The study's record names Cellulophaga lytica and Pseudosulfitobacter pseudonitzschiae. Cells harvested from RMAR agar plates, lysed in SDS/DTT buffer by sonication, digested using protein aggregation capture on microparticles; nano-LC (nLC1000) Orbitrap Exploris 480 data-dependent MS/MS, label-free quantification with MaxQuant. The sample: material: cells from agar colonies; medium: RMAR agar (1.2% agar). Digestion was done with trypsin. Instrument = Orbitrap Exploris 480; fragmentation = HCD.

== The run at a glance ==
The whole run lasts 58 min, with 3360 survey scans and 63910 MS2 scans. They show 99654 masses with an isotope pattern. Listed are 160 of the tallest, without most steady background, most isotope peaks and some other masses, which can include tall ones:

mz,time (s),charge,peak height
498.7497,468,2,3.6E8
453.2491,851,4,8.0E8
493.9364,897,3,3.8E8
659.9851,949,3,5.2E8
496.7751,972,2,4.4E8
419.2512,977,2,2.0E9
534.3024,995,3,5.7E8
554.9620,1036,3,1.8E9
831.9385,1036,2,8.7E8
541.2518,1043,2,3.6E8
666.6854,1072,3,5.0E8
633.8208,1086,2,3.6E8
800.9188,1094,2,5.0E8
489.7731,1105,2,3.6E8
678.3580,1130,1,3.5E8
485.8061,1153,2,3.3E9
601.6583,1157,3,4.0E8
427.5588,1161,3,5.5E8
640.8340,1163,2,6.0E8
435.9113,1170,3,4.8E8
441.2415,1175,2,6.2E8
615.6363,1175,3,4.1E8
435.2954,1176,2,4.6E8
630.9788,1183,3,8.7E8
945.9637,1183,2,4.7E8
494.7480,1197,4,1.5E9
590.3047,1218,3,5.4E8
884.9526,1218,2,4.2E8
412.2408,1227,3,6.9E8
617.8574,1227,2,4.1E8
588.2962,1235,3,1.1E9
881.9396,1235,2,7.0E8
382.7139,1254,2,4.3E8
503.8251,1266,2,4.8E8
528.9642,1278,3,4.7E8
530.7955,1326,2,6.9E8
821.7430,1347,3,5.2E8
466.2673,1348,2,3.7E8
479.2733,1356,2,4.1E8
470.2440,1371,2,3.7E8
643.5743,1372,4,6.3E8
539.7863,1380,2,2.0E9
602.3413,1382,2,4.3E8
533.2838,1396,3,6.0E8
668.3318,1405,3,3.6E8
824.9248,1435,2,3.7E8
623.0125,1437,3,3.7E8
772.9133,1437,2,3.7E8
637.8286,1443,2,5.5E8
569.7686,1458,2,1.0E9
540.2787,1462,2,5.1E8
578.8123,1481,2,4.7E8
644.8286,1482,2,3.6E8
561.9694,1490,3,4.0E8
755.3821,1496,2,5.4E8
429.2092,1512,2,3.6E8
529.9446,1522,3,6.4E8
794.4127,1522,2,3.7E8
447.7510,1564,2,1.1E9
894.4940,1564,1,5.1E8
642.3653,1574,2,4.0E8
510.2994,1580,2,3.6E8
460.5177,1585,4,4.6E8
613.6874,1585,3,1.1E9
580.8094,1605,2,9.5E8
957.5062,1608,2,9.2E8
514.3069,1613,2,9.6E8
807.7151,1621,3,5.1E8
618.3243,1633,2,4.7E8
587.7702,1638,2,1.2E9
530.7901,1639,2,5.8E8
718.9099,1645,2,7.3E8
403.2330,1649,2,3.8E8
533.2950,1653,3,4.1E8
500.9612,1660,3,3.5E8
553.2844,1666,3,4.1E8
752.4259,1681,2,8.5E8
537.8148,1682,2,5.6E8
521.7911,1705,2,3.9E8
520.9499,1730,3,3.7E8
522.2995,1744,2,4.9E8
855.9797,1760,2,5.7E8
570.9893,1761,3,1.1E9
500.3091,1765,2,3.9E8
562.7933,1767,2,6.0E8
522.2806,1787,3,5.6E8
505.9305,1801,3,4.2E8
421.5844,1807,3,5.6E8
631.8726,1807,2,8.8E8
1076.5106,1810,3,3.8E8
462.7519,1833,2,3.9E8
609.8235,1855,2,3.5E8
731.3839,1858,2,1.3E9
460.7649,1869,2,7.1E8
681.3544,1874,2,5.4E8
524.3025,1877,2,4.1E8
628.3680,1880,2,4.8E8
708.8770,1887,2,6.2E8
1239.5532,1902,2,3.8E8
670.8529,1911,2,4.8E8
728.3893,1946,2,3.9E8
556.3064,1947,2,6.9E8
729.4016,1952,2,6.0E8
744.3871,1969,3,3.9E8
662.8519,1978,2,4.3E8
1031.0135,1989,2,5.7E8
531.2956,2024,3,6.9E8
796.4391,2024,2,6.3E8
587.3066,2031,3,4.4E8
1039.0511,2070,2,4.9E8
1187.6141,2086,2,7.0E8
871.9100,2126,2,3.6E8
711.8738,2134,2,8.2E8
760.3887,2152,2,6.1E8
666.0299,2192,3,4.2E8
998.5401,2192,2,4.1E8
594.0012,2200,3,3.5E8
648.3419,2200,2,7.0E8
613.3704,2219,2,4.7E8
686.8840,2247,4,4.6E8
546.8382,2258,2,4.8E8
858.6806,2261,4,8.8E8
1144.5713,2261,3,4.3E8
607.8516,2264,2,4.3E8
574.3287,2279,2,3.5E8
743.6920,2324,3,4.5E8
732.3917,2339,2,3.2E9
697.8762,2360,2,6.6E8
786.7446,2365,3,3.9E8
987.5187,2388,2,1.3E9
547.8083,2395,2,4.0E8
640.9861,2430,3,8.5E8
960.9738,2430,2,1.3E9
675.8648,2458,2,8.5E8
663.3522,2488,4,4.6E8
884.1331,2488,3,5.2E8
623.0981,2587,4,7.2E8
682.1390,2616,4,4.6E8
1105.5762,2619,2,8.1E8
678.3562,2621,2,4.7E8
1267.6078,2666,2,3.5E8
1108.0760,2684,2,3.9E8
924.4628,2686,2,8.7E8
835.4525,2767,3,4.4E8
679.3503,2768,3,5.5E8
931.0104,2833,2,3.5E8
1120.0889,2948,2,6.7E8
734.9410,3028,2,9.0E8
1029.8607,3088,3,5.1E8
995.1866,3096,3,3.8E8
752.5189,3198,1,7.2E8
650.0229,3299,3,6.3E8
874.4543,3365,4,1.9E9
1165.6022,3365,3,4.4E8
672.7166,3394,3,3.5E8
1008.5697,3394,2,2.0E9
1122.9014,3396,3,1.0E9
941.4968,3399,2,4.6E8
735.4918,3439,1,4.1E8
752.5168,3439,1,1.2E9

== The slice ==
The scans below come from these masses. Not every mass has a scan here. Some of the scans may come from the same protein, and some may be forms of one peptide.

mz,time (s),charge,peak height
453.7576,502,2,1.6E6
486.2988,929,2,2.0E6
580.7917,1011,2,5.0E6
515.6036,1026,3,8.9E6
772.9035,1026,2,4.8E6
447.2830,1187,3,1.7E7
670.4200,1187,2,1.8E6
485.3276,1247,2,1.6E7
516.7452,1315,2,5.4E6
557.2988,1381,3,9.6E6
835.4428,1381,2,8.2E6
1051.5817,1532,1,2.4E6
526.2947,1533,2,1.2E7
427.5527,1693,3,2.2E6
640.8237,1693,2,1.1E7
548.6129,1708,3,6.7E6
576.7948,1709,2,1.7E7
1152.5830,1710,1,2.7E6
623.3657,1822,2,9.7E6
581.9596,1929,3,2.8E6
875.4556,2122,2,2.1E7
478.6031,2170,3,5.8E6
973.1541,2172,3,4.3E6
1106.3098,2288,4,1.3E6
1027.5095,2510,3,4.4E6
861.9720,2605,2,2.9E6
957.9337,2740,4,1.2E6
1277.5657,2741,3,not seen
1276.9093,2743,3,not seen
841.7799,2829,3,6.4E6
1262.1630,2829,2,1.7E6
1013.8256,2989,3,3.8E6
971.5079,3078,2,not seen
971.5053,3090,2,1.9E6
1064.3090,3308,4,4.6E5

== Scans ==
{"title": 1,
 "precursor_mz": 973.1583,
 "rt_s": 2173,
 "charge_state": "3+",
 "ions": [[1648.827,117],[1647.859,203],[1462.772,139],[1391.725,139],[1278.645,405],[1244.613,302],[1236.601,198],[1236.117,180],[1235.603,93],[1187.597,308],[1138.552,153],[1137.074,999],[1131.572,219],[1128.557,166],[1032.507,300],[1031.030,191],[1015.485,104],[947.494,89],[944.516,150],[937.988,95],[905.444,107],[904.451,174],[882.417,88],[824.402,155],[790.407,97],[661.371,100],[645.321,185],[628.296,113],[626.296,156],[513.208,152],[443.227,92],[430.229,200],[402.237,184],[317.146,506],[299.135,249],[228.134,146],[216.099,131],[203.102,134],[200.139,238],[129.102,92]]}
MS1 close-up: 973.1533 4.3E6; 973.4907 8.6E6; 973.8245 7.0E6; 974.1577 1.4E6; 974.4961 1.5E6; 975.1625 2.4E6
Plausible peptides:
1. TTNINTPDWNIGQAIFVQNENASNKK, almost certain, 99%
Peak labels: 661.371 (y6), 790.407 (y7), 904.451 (y8), 1032.507 (y9), 1131.572 (y10), 1278.645 (y11), 1391.725 (y12), 1462.772 (y13), 1647.859 (y15), 937.988 (y17²⁺), 1031.030 (y18²⁺), 1137.074 (y20²⁺), 1187.597 (y21²⁺), 1244.613 (y22²⁺), 203.102 (b2), 317.146 (b3), 430.229 (b4), 645.321 (b6), 129.102 (y1-H2O), 1015.485 (y9-NH3), 1128.557 (y20-NH3²⁺), 1235.603 (y22-H2O²⁺), 1236.117 (y22-NH3²⁺), 299.135 (b3-H2O), 628.296 (b6-NH3), 402.237 (a4), 200.139 (internal NI-CO), 216.099 (internal TN), 228.134 (internal NI), 443.227 (internal TNIN), 513.208 (internal PDWN), 626.296 (internal PDWNI)

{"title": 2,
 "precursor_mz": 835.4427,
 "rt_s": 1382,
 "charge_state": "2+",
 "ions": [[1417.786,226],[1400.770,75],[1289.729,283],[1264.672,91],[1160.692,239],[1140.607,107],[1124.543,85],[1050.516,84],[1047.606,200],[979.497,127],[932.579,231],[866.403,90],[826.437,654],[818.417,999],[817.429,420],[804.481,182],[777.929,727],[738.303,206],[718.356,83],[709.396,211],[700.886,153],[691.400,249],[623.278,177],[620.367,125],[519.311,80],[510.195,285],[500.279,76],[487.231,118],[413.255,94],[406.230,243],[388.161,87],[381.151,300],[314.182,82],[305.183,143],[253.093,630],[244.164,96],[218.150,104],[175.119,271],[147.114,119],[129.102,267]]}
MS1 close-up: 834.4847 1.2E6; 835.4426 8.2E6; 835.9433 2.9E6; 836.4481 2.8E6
Plausible peptides:
1. DHQELDKIAAITSTK, almost certain, 99%
Peak labels: 147.114 (y1), 620.367 (y6), 691.400 (y7), 804.481 (y8), 932.579 (y9), 1047.606 (y10), 1160.692 (y11), 1289.729 (y12), 1417.786 (y13), 709.396 (y13²⁺), 777.929 (y14²⁺), 253.093 (b2), 381.151 (b3), 510.195 (b4), 623.278 (b5), 738.303 (b6), 866.403 (b7), 979.497 (b8), 1050.516 (b9), 129.102 (y1-H2O), 1400.770 (y13-NH3), 700.886 (y13-NH3²⁺), 826.437 (precursor-H2O²⁺)

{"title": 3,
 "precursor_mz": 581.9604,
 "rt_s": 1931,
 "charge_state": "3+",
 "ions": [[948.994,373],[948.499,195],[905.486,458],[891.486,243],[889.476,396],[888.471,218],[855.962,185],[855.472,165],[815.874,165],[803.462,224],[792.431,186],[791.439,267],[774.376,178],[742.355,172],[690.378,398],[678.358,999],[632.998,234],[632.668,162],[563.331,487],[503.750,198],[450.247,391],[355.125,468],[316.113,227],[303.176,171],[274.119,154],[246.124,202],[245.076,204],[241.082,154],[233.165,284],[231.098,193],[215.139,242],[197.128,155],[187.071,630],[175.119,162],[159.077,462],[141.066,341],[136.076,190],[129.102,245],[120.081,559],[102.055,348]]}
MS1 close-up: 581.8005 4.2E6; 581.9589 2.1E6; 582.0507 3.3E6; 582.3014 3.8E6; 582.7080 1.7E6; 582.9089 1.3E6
Plausible peptides:
1. LFNDFSEVTTKEWK, about even, 60%
Peak labels: 792.431 (y6), 891.486 (y7), 742.355 (y12²⁺), 129.102 (y1-H2O), 233.165 (a2), 102.055 (immonium E), 120.081 (immonium F)

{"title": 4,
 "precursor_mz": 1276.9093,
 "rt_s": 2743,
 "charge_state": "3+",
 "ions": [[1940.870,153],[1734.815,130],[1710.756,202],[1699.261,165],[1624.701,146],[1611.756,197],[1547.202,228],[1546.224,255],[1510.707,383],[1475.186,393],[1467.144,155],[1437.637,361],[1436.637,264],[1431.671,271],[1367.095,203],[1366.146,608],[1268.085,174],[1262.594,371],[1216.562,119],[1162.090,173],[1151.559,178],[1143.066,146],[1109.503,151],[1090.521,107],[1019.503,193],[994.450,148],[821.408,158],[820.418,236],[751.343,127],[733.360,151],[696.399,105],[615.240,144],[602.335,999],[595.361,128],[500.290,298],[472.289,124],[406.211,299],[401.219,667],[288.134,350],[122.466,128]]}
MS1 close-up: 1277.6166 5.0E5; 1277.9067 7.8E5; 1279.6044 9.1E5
Plausible peptides:
1. TTTEC[+71.0371]MAASMGGANTIYNLAYDAIYHKDNEFGER, highly likely, 90%
Peak labels: 751.343 (y6), 1366.146 (y24²⁺), 1431.671 (y25²⁺), 1475.186 (y26²⁺), 1510.707 (y27²⁺), 1546.224 (y28²⁺), 1611.756 (y29²⁺)

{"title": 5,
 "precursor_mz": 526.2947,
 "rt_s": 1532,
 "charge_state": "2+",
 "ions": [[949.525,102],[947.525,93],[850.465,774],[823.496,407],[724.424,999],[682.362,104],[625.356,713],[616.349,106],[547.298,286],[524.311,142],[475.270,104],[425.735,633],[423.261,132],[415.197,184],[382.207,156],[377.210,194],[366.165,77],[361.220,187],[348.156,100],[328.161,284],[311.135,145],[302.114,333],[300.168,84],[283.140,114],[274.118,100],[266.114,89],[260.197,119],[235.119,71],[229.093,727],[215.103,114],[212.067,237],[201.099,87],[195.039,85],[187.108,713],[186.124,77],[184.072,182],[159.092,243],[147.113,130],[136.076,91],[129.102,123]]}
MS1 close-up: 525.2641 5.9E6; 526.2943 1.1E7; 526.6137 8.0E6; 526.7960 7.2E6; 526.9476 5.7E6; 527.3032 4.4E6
Plausible peptides:
1. NNVVTTYLK, almost certain, 99%
Peak labels: 147.113 (y1), 260.197 (y2), 423.261 (y3), 524.311 (y4), 625.356 (y5), 724.424 (y6), 823.496 (y7), 229.093 (b2), 328.161 (b3), 129.102 (y1-H2O), 212.067 (b2-NH3), 311.135 (b3-NH3), 201.099 (a2), 300.168 (a3), 348.156 (internal TTY-H2O), 366.165 (internal TTY), 136.076 (immonium Y)

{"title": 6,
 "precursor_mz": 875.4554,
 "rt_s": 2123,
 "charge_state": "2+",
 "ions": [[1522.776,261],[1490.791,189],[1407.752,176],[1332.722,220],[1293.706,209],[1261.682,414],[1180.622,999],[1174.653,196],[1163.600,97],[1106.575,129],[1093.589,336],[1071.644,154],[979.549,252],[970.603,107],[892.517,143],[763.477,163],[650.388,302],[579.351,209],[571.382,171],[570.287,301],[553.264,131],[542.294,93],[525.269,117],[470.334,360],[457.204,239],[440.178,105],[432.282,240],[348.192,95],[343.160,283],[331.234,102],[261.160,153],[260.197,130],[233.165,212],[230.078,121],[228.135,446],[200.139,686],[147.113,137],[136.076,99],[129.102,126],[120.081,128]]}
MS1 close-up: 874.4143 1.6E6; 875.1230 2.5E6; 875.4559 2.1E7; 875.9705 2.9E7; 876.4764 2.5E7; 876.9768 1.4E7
Plausible peptides:
1. NLDNLSNSEIAFTAIK, almost certain, 99%
Peak labels: 147.113 (y1), 260.197 (y2), 331.234 (y3), 432.282 (y4), 579.351 (y5), 650.388 (y6), 763.477 (y7), 892.517 (y8), 979.549 (y9), 1093.589 (y10), 1180.622 (y11), 1293.706 (y12), 1407.752 (y13), 1522.776 (y14), 228.135 (b2), 343.160 (b3), 457.204 (b4), 570.287 (b5), 129.102 (y1-H2O), 1163.600 (y11-NH3), 440.178 (b4-NH3), 553.264 (b5-NH3), 200.139 (a2), 542.294 (a5), 230.078 (internal DN), 120.081 (immonium F)

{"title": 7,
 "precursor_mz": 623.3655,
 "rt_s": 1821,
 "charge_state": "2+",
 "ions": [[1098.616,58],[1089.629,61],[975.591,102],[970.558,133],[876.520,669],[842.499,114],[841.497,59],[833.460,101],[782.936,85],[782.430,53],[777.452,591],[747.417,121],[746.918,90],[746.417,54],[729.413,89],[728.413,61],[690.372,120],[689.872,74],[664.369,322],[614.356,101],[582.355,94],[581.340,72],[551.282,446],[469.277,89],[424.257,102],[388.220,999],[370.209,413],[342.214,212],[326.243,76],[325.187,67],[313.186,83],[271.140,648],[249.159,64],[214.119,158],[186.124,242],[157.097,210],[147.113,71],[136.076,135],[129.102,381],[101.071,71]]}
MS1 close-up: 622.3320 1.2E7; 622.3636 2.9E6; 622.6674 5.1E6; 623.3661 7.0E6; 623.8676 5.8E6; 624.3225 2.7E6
Plausible peptides:
1. GVNVVILYPSGK, almost certain, 99%
Peak labels: 147.113 (y1), 388.220 (y4), 551.282 (y5), 664.369 (y6), 777.452 (y7), 876.520 (y8), 975.591 (y9), 1089.629 (y10), 157.097 (b2), 271.140 (b3), 370.209 (b4), 469.277 (b5), 186.124 (y2-H2O), 129.102 (a2), 342.214 (a4), 614.356 (precursor-H2O²⁺), 214.119 (internal VN), 313.186 (internal VNV), 326.243 (internal VIL), 136.076 (immonium Y)

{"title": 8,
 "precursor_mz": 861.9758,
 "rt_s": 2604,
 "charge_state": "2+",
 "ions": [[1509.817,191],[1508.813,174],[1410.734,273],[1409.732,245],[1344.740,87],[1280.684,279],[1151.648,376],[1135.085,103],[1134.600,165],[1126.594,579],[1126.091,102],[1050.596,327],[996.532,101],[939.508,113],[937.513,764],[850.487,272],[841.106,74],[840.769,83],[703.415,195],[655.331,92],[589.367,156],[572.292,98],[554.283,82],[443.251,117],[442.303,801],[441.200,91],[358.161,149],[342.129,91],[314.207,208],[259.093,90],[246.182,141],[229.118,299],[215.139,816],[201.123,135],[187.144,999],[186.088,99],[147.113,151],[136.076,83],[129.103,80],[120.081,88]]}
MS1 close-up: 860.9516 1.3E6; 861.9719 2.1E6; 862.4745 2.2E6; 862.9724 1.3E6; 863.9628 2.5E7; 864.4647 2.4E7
Plausible peptides:
1. TIVEETLSFNFPVVK, almost certain, 99%
Peak labels: 147.113 (y1), 246.182 (y2), 442.303 (y4), 589.367 (y5), 703.415 (y6), 850.487 (y7), 937.513 (y8), 1050.596 (y9), 1151.648 (y10), 1280.684 (y11), 1409.732 (y12), 1508.813 (y13), 215.139 (b2), 314.207 (b3), 443.251 (b4), 572.292 (b5), 129.103 (y1-H2O), 554.283 (b5-H2O), 655.331 (b6-H2O), 187.144 (a2), 201.123 (internal LS), 229.118 (internal VE), 259.093 (internal EE), 358.161 (internal VEE), 120.081 (immonium F), 1410.734 (y12 isotope), 1509.817 (y13 isotope)

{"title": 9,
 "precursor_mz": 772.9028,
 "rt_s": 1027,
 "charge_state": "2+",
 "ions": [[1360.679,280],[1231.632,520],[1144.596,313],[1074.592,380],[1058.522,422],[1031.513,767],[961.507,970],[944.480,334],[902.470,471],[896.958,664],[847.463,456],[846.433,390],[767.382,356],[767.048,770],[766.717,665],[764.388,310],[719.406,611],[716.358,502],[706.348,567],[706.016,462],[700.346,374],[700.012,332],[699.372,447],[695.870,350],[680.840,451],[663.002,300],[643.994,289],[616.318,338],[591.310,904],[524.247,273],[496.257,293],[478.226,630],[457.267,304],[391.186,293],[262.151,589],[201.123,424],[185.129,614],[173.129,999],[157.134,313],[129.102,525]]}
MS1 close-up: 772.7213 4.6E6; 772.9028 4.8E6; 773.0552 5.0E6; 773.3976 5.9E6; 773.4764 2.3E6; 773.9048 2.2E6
Plausible peptides:
1. LAESLEQNRLKDE, almost certain, 99%
Peak labels: 391.186 (y3), 902.470 (y7), 1031.513 (y8), 1144.596 (y9), 1231.632 (y10), 616.318 (y10²⁺), 1360.679 (y11), 680.840 (y11²⁺), 716.358 (y12²⁺), 185.129 (b2), 699.372 (b12²⁺), 157.134 (a2), 764.388 (precursor-NH3²⁺)

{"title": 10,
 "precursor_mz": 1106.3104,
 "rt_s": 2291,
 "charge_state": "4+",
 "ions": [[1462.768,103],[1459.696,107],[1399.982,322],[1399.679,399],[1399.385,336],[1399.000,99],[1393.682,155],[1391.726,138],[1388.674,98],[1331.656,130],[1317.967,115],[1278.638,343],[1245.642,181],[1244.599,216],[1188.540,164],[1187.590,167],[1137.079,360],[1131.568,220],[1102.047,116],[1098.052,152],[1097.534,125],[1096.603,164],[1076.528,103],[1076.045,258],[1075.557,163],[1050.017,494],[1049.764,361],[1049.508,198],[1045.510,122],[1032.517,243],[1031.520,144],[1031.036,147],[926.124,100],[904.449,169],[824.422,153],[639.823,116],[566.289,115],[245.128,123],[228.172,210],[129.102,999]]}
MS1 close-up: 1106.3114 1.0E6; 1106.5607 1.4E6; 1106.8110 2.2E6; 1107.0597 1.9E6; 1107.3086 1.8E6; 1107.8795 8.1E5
Relative to scan 1, this peptide measures about 1504.76 Da heavier. Shared peaks include scan 1's y10, y11, y12, y13, y18²⁺, y20²⁺, y21²⁺ and y22²⁺.
Plausible peptides:
1. VKPFYNIDDLDGKTTNINTPDWNIGQAIFVQNENASNKK, highly likely, 90%
Peak labels: 904.449 (y8), 1032.517 (y9), 1131.568 (y10), 566.289 (y10²⁺), 1278.638 (y11), 639.823 (y11²⁺), 1391.726 (y12), 1462.768 (y13), 824.422 (y15²⁺), 1031.036 (y18²⁺), 1137.079 (y20²⁺), 1187.590 (y21²⁺), 1244.599 (y22²⁺), 1399.000 (y37³⁺), 1049.508 (y37⁴⁺), 228.172 (b2), 1075.557 (b19²⁺), 1331.656 (b23²⁺), 129.102 (y1-H2O), 1399.679 (y25-H2O²⁺), 1102.047 (precursor-NH3⁴⁺), 245.128 (internal PF), 1049.764 (y37⁴⁺ isotope), 1050.017 (y37⁴⁺ 2nd isotope)

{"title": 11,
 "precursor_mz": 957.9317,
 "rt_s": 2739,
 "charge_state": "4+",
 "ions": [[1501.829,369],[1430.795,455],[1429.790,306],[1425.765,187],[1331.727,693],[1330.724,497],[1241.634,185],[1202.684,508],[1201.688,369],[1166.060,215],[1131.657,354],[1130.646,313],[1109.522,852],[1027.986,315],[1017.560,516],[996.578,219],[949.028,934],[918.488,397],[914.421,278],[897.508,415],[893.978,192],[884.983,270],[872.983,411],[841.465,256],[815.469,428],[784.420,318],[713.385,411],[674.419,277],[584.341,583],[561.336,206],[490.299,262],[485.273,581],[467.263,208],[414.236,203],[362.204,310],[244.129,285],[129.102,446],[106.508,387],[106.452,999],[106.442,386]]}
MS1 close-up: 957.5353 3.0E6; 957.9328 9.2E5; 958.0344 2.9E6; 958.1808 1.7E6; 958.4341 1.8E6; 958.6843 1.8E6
Plausible peptides:
1. TTTEC[+71.0371]MAASMGGANTIYNLAYDAIYHKDNEFGER, about even, 60%
Peak labels: 914.421 (y15²⁺), 1027.986 (y17²⁺), 1109.522 (y18²⁺), 1166.060 (y19²⁺)

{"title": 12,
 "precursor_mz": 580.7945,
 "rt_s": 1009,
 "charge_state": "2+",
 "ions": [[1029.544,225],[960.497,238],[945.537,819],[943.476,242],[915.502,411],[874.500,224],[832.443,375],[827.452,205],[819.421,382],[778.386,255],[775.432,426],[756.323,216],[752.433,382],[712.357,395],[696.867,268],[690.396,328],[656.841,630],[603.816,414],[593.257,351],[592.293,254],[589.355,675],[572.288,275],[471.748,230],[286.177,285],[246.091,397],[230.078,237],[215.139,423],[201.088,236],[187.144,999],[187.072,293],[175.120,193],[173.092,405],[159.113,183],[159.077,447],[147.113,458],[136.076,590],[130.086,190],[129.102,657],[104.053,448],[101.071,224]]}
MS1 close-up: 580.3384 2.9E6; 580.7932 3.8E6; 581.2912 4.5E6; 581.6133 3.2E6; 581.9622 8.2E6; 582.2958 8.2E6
Plausible peptides:
1. MNYYSLNKK, highly likely, 85%
Peak labels: 147.113 (y1), 752.433 (y6), 915.502 (y7), 1029.544 (y8), 246.091 (b2), 129.102 (y1-H2O), 130.086 (y1-NH3), 572.288 (precursor-NH3²⁺), 104.053 (immonium M), 136.076 (immonium Y)

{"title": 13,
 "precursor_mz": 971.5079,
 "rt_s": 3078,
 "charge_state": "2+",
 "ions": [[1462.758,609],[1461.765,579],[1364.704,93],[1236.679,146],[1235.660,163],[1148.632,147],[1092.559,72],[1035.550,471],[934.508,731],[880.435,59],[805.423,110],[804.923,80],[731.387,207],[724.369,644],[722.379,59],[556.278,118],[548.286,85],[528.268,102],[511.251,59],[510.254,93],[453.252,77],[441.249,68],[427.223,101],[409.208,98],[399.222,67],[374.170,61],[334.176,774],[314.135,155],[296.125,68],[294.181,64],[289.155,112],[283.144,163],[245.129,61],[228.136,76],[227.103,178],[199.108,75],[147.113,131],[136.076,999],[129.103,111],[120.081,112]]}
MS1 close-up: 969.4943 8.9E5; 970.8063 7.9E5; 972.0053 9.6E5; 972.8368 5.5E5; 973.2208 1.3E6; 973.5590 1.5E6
Plausible peptides:
1. GLYFPESITPLPADFFK, almost certain, 99%
Peak labels: 147.113 (y1), 294.181 (y2), 441.249 (y3), 556.278 (y4), 724.369 (y6), 934.508 (y8), 1035.550 (y9), 1148.632 (y10), 1235.660 (y11), 1364.704 (y12), 1461.765 (y13), 731.387 (y13²⁺), 804.923 (y14²⁺), 334.176 (b3), 129.103 (y1-H2O), 722.379 (y13-H2O²⁺), 199.108 (internal TP), 227.103 (internal PE), 245.129 (internal FP), 296.125 (internal PES-H2O), 314.135 (internal PES), 374.170 (internal FPE), 399.222 (internal SITP), 528.268 (internal PESIT), 120.081 (immonium F), 136.076 (immonium Y), 805.423 (y14²⁺ isotope), 1462.758 (y13 isotope)

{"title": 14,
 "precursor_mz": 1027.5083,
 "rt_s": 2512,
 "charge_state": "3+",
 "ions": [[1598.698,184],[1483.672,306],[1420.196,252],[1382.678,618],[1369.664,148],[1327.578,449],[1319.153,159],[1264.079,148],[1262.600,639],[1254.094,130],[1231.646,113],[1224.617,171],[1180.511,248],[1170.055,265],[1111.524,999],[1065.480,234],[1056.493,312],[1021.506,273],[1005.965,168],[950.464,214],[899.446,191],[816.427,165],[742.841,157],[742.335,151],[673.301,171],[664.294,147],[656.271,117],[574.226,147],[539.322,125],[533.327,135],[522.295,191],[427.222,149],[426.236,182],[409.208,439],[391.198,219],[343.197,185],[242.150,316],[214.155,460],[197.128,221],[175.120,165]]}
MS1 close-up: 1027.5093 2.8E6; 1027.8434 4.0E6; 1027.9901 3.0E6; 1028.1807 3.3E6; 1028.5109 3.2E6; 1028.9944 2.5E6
Plausible peptides:
1. QLTTLGQNITALEVDGVFDDC[+71.0371]QDMVKR, highly likely, 90%
Peak labels: 175.120 (y1), 533.327 (y4), 950.464 (y7), 1065.480 (y8), 1180.511 (y9), 1327.578 (y10), 664.294 (y10²⁺), 1483.672 (y12), 742.335 (y12²⁺), 1598.698 (y13), 1005.965 (y17²⁺), 1056.493 (y18²⁺), 1170.055 (y20²⁺), 1262.600 (y22²⁺), 1319.153 (y23²⁺), 1369.664 (y24²⁺), 1420.196 (y25²⁺), 242.150 (b2), 343.197 (b3), 1254.094 (y22-NH3²⁺), 426.236 (b4-H2O), 427.222 (b4-NH3), 539.322 (b5-H2O), 214.155 (a2), 1021.506 (precursor-H2O³⁺), 742.841 (y12²⁺ isotope)

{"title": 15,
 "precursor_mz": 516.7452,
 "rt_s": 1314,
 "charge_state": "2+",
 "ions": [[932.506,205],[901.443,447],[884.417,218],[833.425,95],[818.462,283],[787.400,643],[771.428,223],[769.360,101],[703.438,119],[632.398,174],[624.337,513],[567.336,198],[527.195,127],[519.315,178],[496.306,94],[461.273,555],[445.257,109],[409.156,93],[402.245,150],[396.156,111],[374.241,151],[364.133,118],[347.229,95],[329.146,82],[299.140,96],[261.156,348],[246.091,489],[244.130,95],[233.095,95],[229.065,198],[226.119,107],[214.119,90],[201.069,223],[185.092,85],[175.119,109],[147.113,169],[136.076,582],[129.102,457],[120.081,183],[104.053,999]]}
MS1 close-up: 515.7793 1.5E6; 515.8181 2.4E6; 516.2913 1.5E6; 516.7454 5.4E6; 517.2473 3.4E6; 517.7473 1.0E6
Relative to scan 12, the neutral mass is about 128.10 Da lighter. Recurring here: scan 12's b2 and y1. Moved by the same mass: scan 12's y6 to 624.337 (y5 here), y7 to 787.400 (y6 here), y8 to 901.443 (y7 here).
Plausible peptides:
1. MNYYSLNK, almost certain, 99%
Peak labels: 147.113 (y1), 261.156 (y2), 374.241 (y3), 461.273 (y4), 624.337 (y5), 787.400 (y6), 901.443 (y7), 246.091 (b2), 409.156 (b3), 129.102 (y1-H2O), 244.130 (y2-NH3), 884.417 (y7-NH3), 229.065 (b2-NH3), 104.053 (immonium M), 136.076 (immonium Y)

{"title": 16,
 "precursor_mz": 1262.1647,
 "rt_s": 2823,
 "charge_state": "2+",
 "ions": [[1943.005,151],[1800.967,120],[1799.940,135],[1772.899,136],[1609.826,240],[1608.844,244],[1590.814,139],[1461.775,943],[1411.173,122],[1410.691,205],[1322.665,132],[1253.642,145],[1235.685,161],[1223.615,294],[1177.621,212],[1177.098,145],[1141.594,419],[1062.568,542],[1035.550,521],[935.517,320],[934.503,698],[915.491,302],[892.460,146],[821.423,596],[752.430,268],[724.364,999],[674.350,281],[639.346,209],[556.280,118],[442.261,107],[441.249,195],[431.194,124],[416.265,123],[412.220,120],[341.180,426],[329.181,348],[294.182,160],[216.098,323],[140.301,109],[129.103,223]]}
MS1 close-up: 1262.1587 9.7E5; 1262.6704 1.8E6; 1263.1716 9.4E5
Against scan 13, this peptide measures about 581.31 Da heavier. Shared peaks include scan 13's y2, y3, y4, y6, y8, y9, y11 and y13. Shifted by that mass: that scan's b3 to 915.491 (b9 here).
Plausible peptides:
1. GLAPDKGLYFPESITPLPADFFK, almost certain, 99%
Peak labels: 294.182 (y2), 441.249 (y3), 556.280 (y4), 724.364 (y6), 934.503 (y8), 1035.550 (y9), 1235.685 (y11), 1461.775 (y13), 1608.844 (y14), 1141.594 (y20²⁺), 1177.098 (y21²⁺), 639.346 (b7), 752.430 (b8), 915.491 (b9), 1062.568 (b10), 1799.940 (b17), 129.103 (y1-H2O), 674.350 (y12-NH3²⁺), 1590.814 (y14-H2O), 1253.642 (precursor-NH3²⁺), 341.180 (internal PDK), 412.220 (internal APDK), 431.194 (internal PADF)

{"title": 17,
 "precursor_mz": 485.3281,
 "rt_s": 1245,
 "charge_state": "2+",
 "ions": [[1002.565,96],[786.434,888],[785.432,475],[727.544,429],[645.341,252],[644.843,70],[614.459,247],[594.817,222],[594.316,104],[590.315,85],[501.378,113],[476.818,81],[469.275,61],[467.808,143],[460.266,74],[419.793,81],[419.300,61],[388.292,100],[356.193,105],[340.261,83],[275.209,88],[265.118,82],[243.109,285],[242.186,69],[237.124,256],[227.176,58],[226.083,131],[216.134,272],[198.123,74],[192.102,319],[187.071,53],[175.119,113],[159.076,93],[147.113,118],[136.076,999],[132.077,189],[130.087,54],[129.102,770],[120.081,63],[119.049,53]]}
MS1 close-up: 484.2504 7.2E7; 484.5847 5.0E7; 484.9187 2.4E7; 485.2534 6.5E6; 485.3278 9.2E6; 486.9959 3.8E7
Plausible peptides:
1. NQLLILKK, almost certain, 99%
Peak labels: 147.113 (y1), 275.209 (y2), 388.292 (y3), 501.378 (y4), 614.459 (y5), 727.544 (y6), 243.109 (b2), 356.193 (b3), 469.275 (b4), 129.102 (y1-H2O), 130.087 (y1-NH3), 419.793 (y7-NH3²⁺), 226.083 (b2-NH3), 476.818 (precursor-NH3²⁺), 340.261 (internal LLI)

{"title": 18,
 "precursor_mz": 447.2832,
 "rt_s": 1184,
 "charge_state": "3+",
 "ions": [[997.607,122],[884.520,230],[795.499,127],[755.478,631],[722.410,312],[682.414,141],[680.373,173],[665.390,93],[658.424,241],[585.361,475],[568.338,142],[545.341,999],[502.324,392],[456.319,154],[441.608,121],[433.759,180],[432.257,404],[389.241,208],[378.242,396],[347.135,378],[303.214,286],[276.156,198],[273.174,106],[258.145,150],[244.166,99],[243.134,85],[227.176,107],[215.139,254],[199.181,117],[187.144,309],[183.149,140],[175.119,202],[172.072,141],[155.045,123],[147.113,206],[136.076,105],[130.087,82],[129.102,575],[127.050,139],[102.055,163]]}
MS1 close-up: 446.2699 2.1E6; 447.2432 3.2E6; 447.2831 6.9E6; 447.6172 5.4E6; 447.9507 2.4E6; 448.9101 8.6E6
Plausible peptides:
1. KTLIEPIIEKR, almost certain, 99%
Peak labels: 175.119 (y1), 303.214 (y2), 432.257 (y3), 545.341 (y4), 273.174 (y4²⁺), 658.424 (y5), 755.478 (y6), 378.242 (y6²⁺), 884.520 (y7), 997.607 (y8), 456.319 (b4), 585.361 (b5), 682.414 (b6), 795.499 (b7), 433.759 (y7-H2O²⁺), 568.338 (b5-NH3), 665.390 (b6-NH3), 441.608 (precursor-NH3³⁺), 187.144 (internal TL-CO), 199.181 (internal LI-CO), 215.139 (internal TL), 227.176 (internal LI), 243.134 (internal IE), 258.145 (internal EK), 102.055 (immonium E)

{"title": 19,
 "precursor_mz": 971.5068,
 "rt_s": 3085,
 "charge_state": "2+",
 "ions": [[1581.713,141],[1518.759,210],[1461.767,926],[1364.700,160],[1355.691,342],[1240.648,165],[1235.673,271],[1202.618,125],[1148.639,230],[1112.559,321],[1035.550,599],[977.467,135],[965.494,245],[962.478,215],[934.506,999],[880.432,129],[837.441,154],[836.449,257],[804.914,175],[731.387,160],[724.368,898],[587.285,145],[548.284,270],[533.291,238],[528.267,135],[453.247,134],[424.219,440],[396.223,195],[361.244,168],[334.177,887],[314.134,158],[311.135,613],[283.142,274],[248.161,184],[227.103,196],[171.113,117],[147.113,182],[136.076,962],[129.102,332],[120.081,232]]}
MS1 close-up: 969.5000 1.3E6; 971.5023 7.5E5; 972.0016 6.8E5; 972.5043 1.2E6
The same precursor as scan 13 and at about the same time. Recurring here: scan 13's y8, y9, y10, y11, y12, y13, y13²⁺ and y14²⁺.
Plausible peptides:
1. GLYFPESITPLPADFFK, almost certain, 99%
Peak labels: 147.113 (y1), 724.368 (y6), 934.506 (y8), 1035.550 (y9), 1148.639 (y10), 1235.673 (y11), 1364.700 (y12), 1461.767 (y13), 731.387 (y13²⁺), 804.914 (y14²⁺), 171.113 (b2), 334.177 (b3), 129.102 (y1-H2O), 424.219 (y3-NH3), 227.103 (internal PE), 314.134 (internal PES), 528.267 (internal PESIT), 120.081 (immonium F), 136.076 (immonium Y)

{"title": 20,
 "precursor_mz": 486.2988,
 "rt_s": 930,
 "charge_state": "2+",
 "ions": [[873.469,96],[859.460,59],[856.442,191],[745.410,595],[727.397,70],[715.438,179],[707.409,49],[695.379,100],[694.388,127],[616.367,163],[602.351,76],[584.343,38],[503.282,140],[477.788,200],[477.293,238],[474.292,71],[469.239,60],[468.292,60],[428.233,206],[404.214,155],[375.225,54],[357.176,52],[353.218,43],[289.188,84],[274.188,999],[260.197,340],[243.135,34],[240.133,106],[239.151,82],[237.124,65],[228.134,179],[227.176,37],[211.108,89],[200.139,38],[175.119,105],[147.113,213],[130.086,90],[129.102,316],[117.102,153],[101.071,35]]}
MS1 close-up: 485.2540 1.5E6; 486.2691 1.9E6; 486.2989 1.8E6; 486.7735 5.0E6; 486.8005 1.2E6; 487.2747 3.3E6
Plausible peptides:
1. QKIQVDLK, almost certain, 99%
Peak labels: 147.113 (y1), 260.197 (y2), 375.225 (y3), 474.292 (y4), 602.351 (y5), 715.438 (y6), 129.102 (y1-H2O), 130.086 (y1-NH3), 584.343 (y5-H2O), 239.151 (b2-H2O), 240.133 (b2-NH3), 353.218 (b3-NH3), 694.388 (b6-H2O), 695.379 (b6-NH3), 101.071 (a1), 477.293 (precursor-H2O²⁺), 477.788 (precursor-NH3²⁺)
Probable co-eluting peptide: VQELVDAAK, 2+, precursor 486.77. Ions: 228.134 (b2), 289.188 (y3), 357.176 (b3), 404.214 (y4), 503.282 (y5), 616.367 (y6), 745.410 (y7), 873.469 (y8)

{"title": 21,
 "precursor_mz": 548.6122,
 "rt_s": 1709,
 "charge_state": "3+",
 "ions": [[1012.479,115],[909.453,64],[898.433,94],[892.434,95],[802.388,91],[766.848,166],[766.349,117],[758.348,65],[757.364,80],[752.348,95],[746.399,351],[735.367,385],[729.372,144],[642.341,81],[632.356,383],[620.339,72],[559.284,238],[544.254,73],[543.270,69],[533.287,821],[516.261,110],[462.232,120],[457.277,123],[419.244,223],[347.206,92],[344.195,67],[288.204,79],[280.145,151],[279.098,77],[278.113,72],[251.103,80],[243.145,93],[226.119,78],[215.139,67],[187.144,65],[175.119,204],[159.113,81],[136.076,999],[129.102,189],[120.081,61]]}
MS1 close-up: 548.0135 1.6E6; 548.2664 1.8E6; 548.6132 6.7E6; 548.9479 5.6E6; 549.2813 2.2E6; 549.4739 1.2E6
Plausible peptides:
1. NKTLYDYNVNMLR, almost certain, 98%
Peak labels: 175.119 (y1), 288.204 (y2), 419.244 (y3), 533.287 (y4), 632.356 (y5), 746.399 (y6), 243.145 (b2), 344.195 (b3), 457.277 (b4), 620.339 (b5), 735.367 (b6), 898.433 (b7), 1012.479 (b8), 516.261 (y4-NH3), 729.372 (y6-NH3), 892.434 (y7-NH3), 226.119 (b2-NH3), 187.144 (internal TL-CO), 215.139 (internal TL), 251.103 (internal YD-CO), 278.113 (internal YN), 279.098 (internal YD), 136.076 (immonium Y)

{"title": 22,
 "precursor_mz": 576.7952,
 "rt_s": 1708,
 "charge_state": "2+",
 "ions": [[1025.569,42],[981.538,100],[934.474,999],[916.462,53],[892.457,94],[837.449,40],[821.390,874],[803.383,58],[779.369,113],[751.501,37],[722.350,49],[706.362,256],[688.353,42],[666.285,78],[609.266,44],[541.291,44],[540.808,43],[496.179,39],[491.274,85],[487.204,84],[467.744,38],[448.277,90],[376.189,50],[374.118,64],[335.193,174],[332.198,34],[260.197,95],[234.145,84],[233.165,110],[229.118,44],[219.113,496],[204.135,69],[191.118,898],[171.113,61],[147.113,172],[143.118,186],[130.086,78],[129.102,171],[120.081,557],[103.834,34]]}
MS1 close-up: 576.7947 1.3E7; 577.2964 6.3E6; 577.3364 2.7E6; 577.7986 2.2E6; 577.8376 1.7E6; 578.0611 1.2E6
Plausible peptides:
1. AFLDEELTSK, almost certain, 99%
Peak labels: 147.113 (y1), 234.145 (y2), 335.193 (y3), 448.277 (y4), 706.362 (y6), 821.390 (y7), 934.474 (y8), 467.744 (y8²⁺), 219.113 (b2), 332.198 (b3), 129.102 (y1-H2O), 130.086 (y1-NH3), 688.353 (y6-H2O), 803.383 (y7-H2O), 916.462 (y8-H2O), 191.118 (a2), 229.118 (internal LD), 374.118 (internal DEE), 376.189 (internal FLD), 487.204 (internal LDEE), 120.081 (immonium F)

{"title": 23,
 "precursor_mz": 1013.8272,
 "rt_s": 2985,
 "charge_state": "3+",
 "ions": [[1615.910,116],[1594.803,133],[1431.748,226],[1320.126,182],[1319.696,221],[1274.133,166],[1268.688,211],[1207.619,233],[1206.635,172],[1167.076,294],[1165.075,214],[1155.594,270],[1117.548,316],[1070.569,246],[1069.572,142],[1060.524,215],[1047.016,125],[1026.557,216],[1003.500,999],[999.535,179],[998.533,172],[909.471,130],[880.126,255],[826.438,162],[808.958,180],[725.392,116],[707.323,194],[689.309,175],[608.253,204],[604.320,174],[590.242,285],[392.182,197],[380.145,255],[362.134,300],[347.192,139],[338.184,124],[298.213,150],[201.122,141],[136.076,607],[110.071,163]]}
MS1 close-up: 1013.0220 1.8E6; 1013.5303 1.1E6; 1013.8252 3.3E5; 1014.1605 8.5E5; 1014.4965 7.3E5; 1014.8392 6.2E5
Plausible peptides:
1. ESYLDVVNNPADGAYYIESLTHQLAEK, almost certain, 99%
Peak labels: 347.192 (y3), 725.392 (y6), 826.438 (y7), 1026.557 (y9), 1155.594 (y10), 1268.688 (y11), 1431.748 (y12), 1594.803 (y13), 1003.500 (y18²⁺), 1060.524 (y19²⁺), 1117.548 (y20²⁺), 1167.076 (y21²⁺), 1274.133 (y23²⁺), 380.145 (b3), 608.253 (b5), 707.323 (b6), 1207.619 (y22-H2O²⁺), 362.134 (b3-H2O), 590.242 (b5-H2O), 689.309 (b6-H2O), 201.122 (internal SL), 392.182 (internal YLD), 110.071 (immonium H), 136.076 (immonium Y)

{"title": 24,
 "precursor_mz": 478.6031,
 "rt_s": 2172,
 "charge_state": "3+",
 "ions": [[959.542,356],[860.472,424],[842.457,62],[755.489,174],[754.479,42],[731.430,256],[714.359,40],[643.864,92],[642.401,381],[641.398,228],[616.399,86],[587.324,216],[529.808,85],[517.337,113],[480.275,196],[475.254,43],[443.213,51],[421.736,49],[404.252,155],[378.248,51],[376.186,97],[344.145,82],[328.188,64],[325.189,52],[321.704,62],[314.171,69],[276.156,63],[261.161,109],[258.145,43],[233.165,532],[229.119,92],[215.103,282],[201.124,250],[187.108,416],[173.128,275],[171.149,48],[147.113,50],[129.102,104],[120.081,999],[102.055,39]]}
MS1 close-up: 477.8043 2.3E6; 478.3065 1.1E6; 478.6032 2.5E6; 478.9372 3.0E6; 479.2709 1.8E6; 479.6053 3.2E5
Plausible peptides:
1. FLDVVEDVIKEK, almost certain, 99%
Peak labels: 147.113 (y1), 276.156 (y2), 404.252 (y3), 517.337 (y4), 616.399 (y5), 731.430 (y6), 860.472 (y7), 959.542 (y8), 480.275 (y8²⁺), 529.808 (y9²⁺), 587.324 (y10²⁺), 643.864 (y11²⁺), 261.161 (b2), 376.186 (b3), 475.254 (b4), 129.102 (y1-H2O), 258.145 (y2-H2O), 842.457 (y7-H2O), 421.736 (y7-H2O²⁺), 233.165 (a2), 187.108 (internal DV-CO), 201.124 (internal LD-CO), 215.103 (internal DV), 229.119 (internal LD), 314.171 (internal DVV), 328.188 (internal LDV), 344.145 (internal VED), 443.213 (internal DVVE), 102.055 (immonium E), 120.081 (immonium F)

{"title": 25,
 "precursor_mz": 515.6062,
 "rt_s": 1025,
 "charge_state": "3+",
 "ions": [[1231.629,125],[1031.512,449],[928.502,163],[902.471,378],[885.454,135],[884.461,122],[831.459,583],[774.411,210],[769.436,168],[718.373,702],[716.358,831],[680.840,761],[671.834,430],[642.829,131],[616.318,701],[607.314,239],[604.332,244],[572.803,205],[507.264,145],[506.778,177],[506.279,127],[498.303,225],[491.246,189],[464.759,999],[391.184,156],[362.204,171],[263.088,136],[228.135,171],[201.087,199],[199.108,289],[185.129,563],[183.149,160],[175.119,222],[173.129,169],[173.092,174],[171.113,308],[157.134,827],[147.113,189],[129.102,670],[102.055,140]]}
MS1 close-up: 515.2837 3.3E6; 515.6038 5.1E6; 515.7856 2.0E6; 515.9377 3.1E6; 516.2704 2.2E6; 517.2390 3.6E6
The same neutral mass as scan 9, at another charge and at about the same time. The peaks in common include that scan's b2, y3, y7, y8, y10, y10²⁺, y11²⁺ and y12²⁺.
Plausible peptides:
1. LAESLEQNRLKDE, highly likely, 90%
Peak labels: 263.088 (y2), 391.184 (y3), 774.411 (y6), 902.471 (y7), 1031.512 (y8), 572.803 (y9²⁺), 1231.629 (y10), 616.318 (y10²⁺), 680.840 (y11²⁺), 716.358 (y12²⁺), 185.129 (b2), 884.461 (y7-H2O), 607.314 (y10-H2O²⁺), 671.834 (y11-H2O²⁺), 157.134 (a2), 173.092 (internal AE-CO), 201.087 (internal AE), 102.055 (immonium E)

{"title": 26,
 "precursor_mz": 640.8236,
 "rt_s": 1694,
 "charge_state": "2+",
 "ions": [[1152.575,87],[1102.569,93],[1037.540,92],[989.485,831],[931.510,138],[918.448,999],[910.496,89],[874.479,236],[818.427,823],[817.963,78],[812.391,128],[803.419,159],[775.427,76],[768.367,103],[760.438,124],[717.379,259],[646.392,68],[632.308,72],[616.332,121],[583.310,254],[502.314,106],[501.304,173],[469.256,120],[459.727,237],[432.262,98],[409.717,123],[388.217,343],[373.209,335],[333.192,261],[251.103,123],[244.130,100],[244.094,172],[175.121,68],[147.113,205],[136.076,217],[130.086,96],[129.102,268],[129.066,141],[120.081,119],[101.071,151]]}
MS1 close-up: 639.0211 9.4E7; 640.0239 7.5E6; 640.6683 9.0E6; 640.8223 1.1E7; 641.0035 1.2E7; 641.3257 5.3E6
Plausible peptides:
1. GADYNNTLVWK, highly likely, 90%
Peak labels: 147.113 (y1), 333.192 (y2), 432.262 (y3), 646.392 (y5), 760.438 (y6), 874.479 (y7), 1037.540 (y8), 1152.575 (y9), 129.066 (b2), 244.094 (b3), 129.102 (y1-H2O), 130.086 (y1-NH3), 101.071 (a2), 632.308 (precursor-NH3²⁺), 136.076 (immonium Y)

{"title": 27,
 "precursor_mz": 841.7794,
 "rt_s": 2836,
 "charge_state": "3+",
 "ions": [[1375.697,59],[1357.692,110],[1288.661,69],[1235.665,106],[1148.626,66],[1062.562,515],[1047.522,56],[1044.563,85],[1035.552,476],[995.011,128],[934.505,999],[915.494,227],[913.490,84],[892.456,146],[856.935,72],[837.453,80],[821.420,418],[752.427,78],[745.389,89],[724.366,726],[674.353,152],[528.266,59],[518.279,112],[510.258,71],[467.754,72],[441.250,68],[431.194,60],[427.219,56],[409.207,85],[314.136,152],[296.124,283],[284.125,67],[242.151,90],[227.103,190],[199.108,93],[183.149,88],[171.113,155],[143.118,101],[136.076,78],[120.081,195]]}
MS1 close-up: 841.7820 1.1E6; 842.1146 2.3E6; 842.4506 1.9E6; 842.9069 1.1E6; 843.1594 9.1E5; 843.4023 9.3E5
Same neutral mass as scan 16, in a different charge state and at about the same time. Recurring here: that scan's b8, b9, b10, y3, y6, y8, y9 and y11.
Plausible peptides:
1. GLAPDKGLYFPESITPLPADFFK, almost certain, 99%
Peak labels: 441.250 (y3), 724.366 (y6), 837.453 (y7), 934.505 (y8), 467.754 (y8²⁺), 1035.552 (y9), 518.279 (y9²⁺), 1148.626 (y10), 1235.665 (y11), 171.113 (b2), 242.151 (b3), 752.427 (b8), 915.494 (b9), 1062.562 (b10), 1288.661 (b12), 1375.697 (b13), 674.353 (y12-NH3²⁺), 1044.563 (b10-H2O), 1357.692 (b13-H2O), 143.118 (a2), 199.108 (internal TP), 227.103 (internal PE), 284.125 (internal APD), 296.124 (internal PES-H2O), 314.136 (internal PES), 427.219 (internal PESI), 431.194 (internal PADF), 528.266 (internal PESIT), 120.081 (immonium F), 136.076 (immonium Y)

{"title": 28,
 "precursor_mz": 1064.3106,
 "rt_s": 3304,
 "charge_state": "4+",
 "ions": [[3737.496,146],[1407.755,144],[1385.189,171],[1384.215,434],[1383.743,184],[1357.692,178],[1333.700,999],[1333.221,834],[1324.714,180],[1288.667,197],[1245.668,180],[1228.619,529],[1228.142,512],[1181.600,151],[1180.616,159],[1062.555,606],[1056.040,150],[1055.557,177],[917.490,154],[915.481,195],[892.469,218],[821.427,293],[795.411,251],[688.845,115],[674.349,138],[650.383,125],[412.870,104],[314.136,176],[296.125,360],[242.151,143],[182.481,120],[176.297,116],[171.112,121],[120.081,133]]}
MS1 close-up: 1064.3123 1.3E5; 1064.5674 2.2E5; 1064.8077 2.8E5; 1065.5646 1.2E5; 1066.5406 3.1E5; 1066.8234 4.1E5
Compared with scan 27, this peptide measures about 1730.90 Da heavier. Recurring here: scan 27's b2, b3, b9, b10 and b12. Shifted by that mass, divided by the ion's charge: scan 27's y8²⁺ to 1333.221 (y24²⁺ here), y9²⁺ to 1383.743 (y25²⁺ here).
Plausible peptides:
1. GLAPDKGLYFPESITPLPADFFKNLDNLSNSEIAFTAIK, highly likely, 90%
Peak labels: 650.383 (y6), 1180.616 (y11), 1407.755 (y13), 1228.142 (y22²⁺), 1333.221 (y24²⁺), 1383.743 (y25²⁺), 171.112 (b2), 242.151 (b3), 915.481 (b9), 1062.555 (b10), 1288.667 (b12), 795.411 (b15²⁺), 1357.692 (b13-H2O), 296.125 (internal PES-H2O), 314.136 (internal PES), 674.349 (internal PDKGLY), 120.081 (immonium F)

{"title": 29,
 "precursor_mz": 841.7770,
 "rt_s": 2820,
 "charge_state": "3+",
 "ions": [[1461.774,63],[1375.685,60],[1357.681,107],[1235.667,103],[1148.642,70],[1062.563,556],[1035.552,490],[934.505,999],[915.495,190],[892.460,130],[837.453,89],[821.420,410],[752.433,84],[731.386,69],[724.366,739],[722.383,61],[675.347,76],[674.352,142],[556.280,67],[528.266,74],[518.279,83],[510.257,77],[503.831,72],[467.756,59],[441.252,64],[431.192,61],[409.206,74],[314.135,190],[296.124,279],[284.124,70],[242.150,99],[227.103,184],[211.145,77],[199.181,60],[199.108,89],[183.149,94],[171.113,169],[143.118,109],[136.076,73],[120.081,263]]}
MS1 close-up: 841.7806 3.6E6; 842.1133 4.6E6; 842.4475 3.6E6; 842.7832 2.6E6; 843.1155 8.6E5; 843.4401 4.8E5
Same neutral mass as scan 16, in a different charge state and at about the same time. Shared peaks include scan 16's b10, y3, y4, y6, y8, y9, y11 and y13.
Plausible peptides:
1. GLAPDKGLYFPESITPLPADFFK, almost certain, 99%
Peak labels: 441.252 (y3), 556.280 (y4), 724.366 (y6), 837.453 (y7), 934.505 (y8), 467.756 (y8²⁺), 1035.552 (y9), 518.279 (y9²⁺), 1148.642 (y10), 1235.667 (y11), 1461.774 (y13), 731.386 (y13²⁺), 171.113 (b2), 242.150 (b3), 752.433 (b8), 915.495 (b9), 1062.563 (b10), 1375.685 (b13), 674.352 (y12-NH3²⁺), 722.383 (y13-H2O²⁺), 1357.681 (b13-H2O), 143.118 (a2), 183.149 (internal PL-CO), 199.108 (internal TP), 211.145 (internal PL), 227.103 (internal PE), 284.124 (internal APD), 296.124 (internal PES-H2O), 314.135 (internal PES), 431.192 (internal PADF), 528.266 (internal PESIT), 120.081 (immonium F), 136.076 (immonium Y)

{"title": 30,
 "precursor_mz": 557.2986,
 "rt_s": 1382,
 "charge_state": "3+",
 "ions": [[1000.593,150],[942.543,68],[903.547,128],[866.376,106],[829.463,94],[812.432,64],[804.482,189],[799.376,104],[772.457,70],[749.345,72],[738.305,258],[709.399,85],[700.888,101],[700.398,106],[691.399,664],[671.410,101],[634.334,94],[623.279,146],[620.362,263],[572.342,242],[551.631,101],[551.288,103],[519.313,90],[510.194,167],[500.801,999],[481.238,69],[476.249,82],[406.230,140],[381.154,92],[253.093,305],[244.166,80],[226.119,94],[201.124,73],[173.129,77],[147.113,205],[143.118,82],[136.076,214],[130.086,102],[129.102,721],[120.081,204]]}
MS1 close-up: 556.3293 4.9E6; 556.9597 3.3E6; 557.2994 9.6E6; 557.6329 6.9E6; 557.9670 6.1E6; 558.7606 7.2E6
Same neutral mass as scan 2, in a different charge state and at about the same time. Shared peaks include scan 2's b4, b5, b6, y1, y6, y7, y8 and y13²⁺.
Plausible peptides:
1. DHQELDKIAAITSTK, almost certain, 99%
Peak labels: 147.113 (y1), 620.362 (y6), 691.399 (y7), 804.482 (y8), 709.399 (y13²⁺), 253.093 (b2), 381.154 (b3), 510.194 (b4), 623.279 (b5), 738.305 (b6), 129.102 (y1-H2O), 130.086 (y1-NH3), 700.398 (y13-H2O²⁺), 700.888 (y13-NH3²⁺), 481.238 (b8-H2O²⁺), 551.288 (precursor-H2O³⁺)

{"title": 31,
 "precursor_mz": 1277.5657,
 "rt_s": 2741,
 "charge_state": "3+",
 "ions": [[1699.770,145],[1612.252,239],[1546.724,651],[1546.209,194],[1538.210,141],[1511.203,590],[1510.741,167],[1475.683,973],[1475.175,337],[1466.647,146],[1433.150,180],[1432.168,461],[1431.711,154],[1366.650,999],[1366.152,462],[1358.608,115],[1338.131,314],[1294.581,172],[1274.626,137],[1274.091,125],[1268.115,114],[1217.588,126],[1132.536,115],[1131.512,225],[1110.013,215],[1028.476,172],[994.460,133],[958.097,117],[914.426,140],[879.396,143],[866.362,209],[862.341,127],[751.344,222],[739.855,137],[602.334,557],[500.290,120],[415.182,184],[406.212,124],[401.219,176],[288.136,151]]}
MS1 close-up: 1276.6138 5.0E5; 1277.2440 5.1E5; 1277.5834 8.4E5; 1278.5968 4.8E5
Plausible peptides:
1. TTTEC[+71.0371]MAASMGGANTIYN[+0.9840]LAYDAIYHKDNEFGER at M+1, highly likely, 85%
Peak labels: 751.344 (y6), 866.362 (y7), 994.460 (y8), 1131.512 (y9), 1294.581 (y10), 739.855 (y12²⁺), 914.426 (y15²⁺), 1028.476 (y17²⁺), 1110.013 (y18²⁺), 1274.091 (y21²⁺), 1338.131 (y23²⁺), 1366.650 (y24²⁺), 1432.168 (y25²⁺), 1475.683 (y26²⁺), 1511.203 (y27²⁺), 1546.724 (y28²⁺), 1612.252 (y29²⁺), 1466.647 (y26-H2O²⁺), 1538.210 (y28-NH3²⁺), 415.182 (b4-H2O), 862.341 (b8-H2O)

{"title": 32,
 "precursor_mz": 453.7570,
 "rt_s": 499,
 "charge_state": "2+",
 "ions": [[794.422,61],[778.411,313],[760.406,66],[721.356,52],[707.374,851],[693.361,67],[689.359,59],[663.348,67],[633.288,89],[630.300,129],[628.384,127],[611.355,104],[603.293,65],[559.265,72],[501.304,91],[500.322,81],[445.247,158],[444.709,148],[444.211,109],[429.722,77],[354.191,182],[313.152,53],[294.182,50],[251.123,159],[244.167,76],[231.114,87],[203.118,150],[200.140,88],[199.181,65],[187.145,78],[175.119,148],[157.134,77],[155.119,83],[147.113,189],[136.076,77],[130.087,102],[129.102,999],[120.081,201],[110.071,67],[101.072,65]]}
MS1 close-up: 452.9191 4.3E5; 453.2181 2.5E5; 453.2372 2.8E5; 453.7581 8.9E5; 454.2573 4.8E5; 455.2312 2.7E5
Plausible peptides:
1. KAPNTTFK, almost certain, 99%
Peak labels: 147.113 (y1), 294.182 (y2), 707.374 (y6), 354.191 (y6²⁺), 778.411 (y7), 200.140 (b2), 760.406 (b7), 129.102 (y1-H2O), 130.087 (y1-NH3), 689.359 (y6-H2O), 445.247 (precursor-NH3²⁺), 313.152 (internal PNT), 120.081 (immonium F)

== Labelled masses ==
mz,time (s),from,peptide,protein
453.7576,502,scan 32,KAPNTTFK,Threonine synthase (F0RH83)
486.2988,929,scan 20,QKIQVDLK,Methylmalonyl-CoA mutase (F0RH42)
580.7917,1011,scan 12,MNYYSLNKK,Threonine synthase (F0RH83)
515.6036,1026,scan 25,LAESLEQNRLKDE,Methylmalonyl-CoA mutase (F0RH42)
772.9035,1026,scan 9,LAESLEQNRLKDE,Methylmalonyl-CoA mutase (F0RH42)
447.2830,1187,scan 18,KTLIEPIIEKR,Methylmalonyl-CoA mutase (F0RH42)
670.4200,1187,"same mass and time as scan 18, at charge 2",KTLIEPIIEKR,Methylmalonyl-CoA mutase (F0RH42)
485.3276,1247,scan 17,NQLLILKK,Methylmalonyl-CoA mutase (F0RH42)
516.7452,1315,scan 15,MNYYSLNK,Threonine synthase (F0RH83)
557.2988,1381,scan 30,DHQELDKIAAITSTK,Methylmalonyl-CoA mutase (F0RH42)
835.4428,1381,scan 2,DHQELDKIAAITSTK,Methylmalonyl-CoA mutase (F0RH42)
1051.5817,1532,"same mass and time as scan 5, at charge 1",NNVVTTYLK,Threonine synthase (F0RH83)
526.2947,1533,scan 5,NNVVTTYLK,Threonine synthase (F0RH83)
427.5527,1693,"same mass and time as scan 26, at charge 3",GADYNNTLVWK,Methylmalonyl-CoA mutase (F0RH42)
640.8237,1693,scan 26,GADYNNTLVWK,Methylmalonyl-CoA mutase (F0RH42)
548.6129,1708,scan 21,NKTLYDYNVNMLR,Methylmalonyl-CoA mutase (F0RH42)
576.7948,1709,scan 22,AFLDEELTSK,Threonine synthase (F0RH83)
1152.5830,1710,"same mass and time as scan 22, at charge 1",AFLDEELTSK,Threonine synthase (F0RH83)
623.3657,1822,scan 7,GVNVVILYPSGK,Threonine synthase (F0RH83)
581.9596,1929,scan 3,LFNDFSEVTTKEWK (uncertain),"Methylmalonyl-CoA mutase (F0RH42), if the peptide is right"
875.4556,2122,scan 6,NLDNLSNSEIAFTAIK,Threonine synthase (F0RH83)
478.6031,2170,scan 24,FLDVVEDVIKEK,Threonine synthase (F0RH83)
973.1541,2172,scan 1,TTNINTPDWNIGQAIFVQNENASNKK,Methylmalonyl-CoA mutase (F0RH42)
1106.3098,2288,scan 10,VKPFYNIDDLDGKTTNINTPDWNIGQAIFVQNENASNKK,Methylmalonyl-CoA mutase (F0RH42)
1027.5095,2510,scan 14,QLTTLGQNITALEVDGVFDDC[+71.0371]QDMVKR,Threonine synthase (F0RH83)
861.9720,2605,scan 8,TIVEETLSFNFPVVK,Threonine synthase (F0RH83)
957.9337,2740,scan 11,TTTEC[+71.0371]MAASMGGANTIYNLAYDAIYHKDNEFGER (uncertain),"Methylmalonyl-CoA mutase (F0RH42), if the peptide is right"
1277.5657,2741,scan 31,TTTEC[+71.0371]MAASMGGANTIYN[+0.9840]LAYDAIYHKDNEFGER at M+1,Methylmalonyl-CoA mutase (F0RH42)
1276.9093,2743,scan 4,TTTEC[+71.0371]MAASMGGANTIYNLAYDAIYHKDNEFGER,Methylmalonyl-CoA mutase (F0RH42)
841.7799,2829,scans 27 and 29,GLAPDKGLYFPESITPLPADFFK,Threonine synthase (F0RH83)
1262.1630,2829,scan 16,GLAPDKGLYFPESITPLPADFFK,Threonine synthase (F0RH83)
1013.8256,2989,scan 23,ESYLDVVNNPADGAYYIESLTHQLAEK,Methylmalonyl-CoA mutase (F0RH42)
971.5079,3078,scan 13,GLYFPESITPLPADFFK,Threonine synthase (F0RH83)
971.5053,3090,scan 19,GLYFPESITPLPADFFK,Threonine synthase (F0RH83)
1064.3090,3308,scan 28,GLAPDKGLYFPESITPLPADFFKNLDNLSNSEIAFTAIK,Threonine synthase (F0RH83)

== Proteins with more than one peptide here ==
- Scans 1, 2, 4, 9, 10, 17, 18, 20, 21, 23, 25, 26, 30 and 31: 11 peptides of Methylmalonyl-CoA mutase (Celly_0245, F0RH42). These scans cover residues 20-38, 45-83, 169-183, 273-319, 323-357 and 431-454 of its 454 residues. Scans 3 and 11 may belong here too.
- Scans 5, 6, 7, 8, 12, 13, 14, 15, 16, 19, 22, 24, 27, 28, 29 and 32: 13 peptides of Threonine synthase (Celly_0286, F0RH83). These scans cover residues 1-16, 22-60, 74-88, 152-163, 171-207, 277-285 and 387-398 of its 431 residues.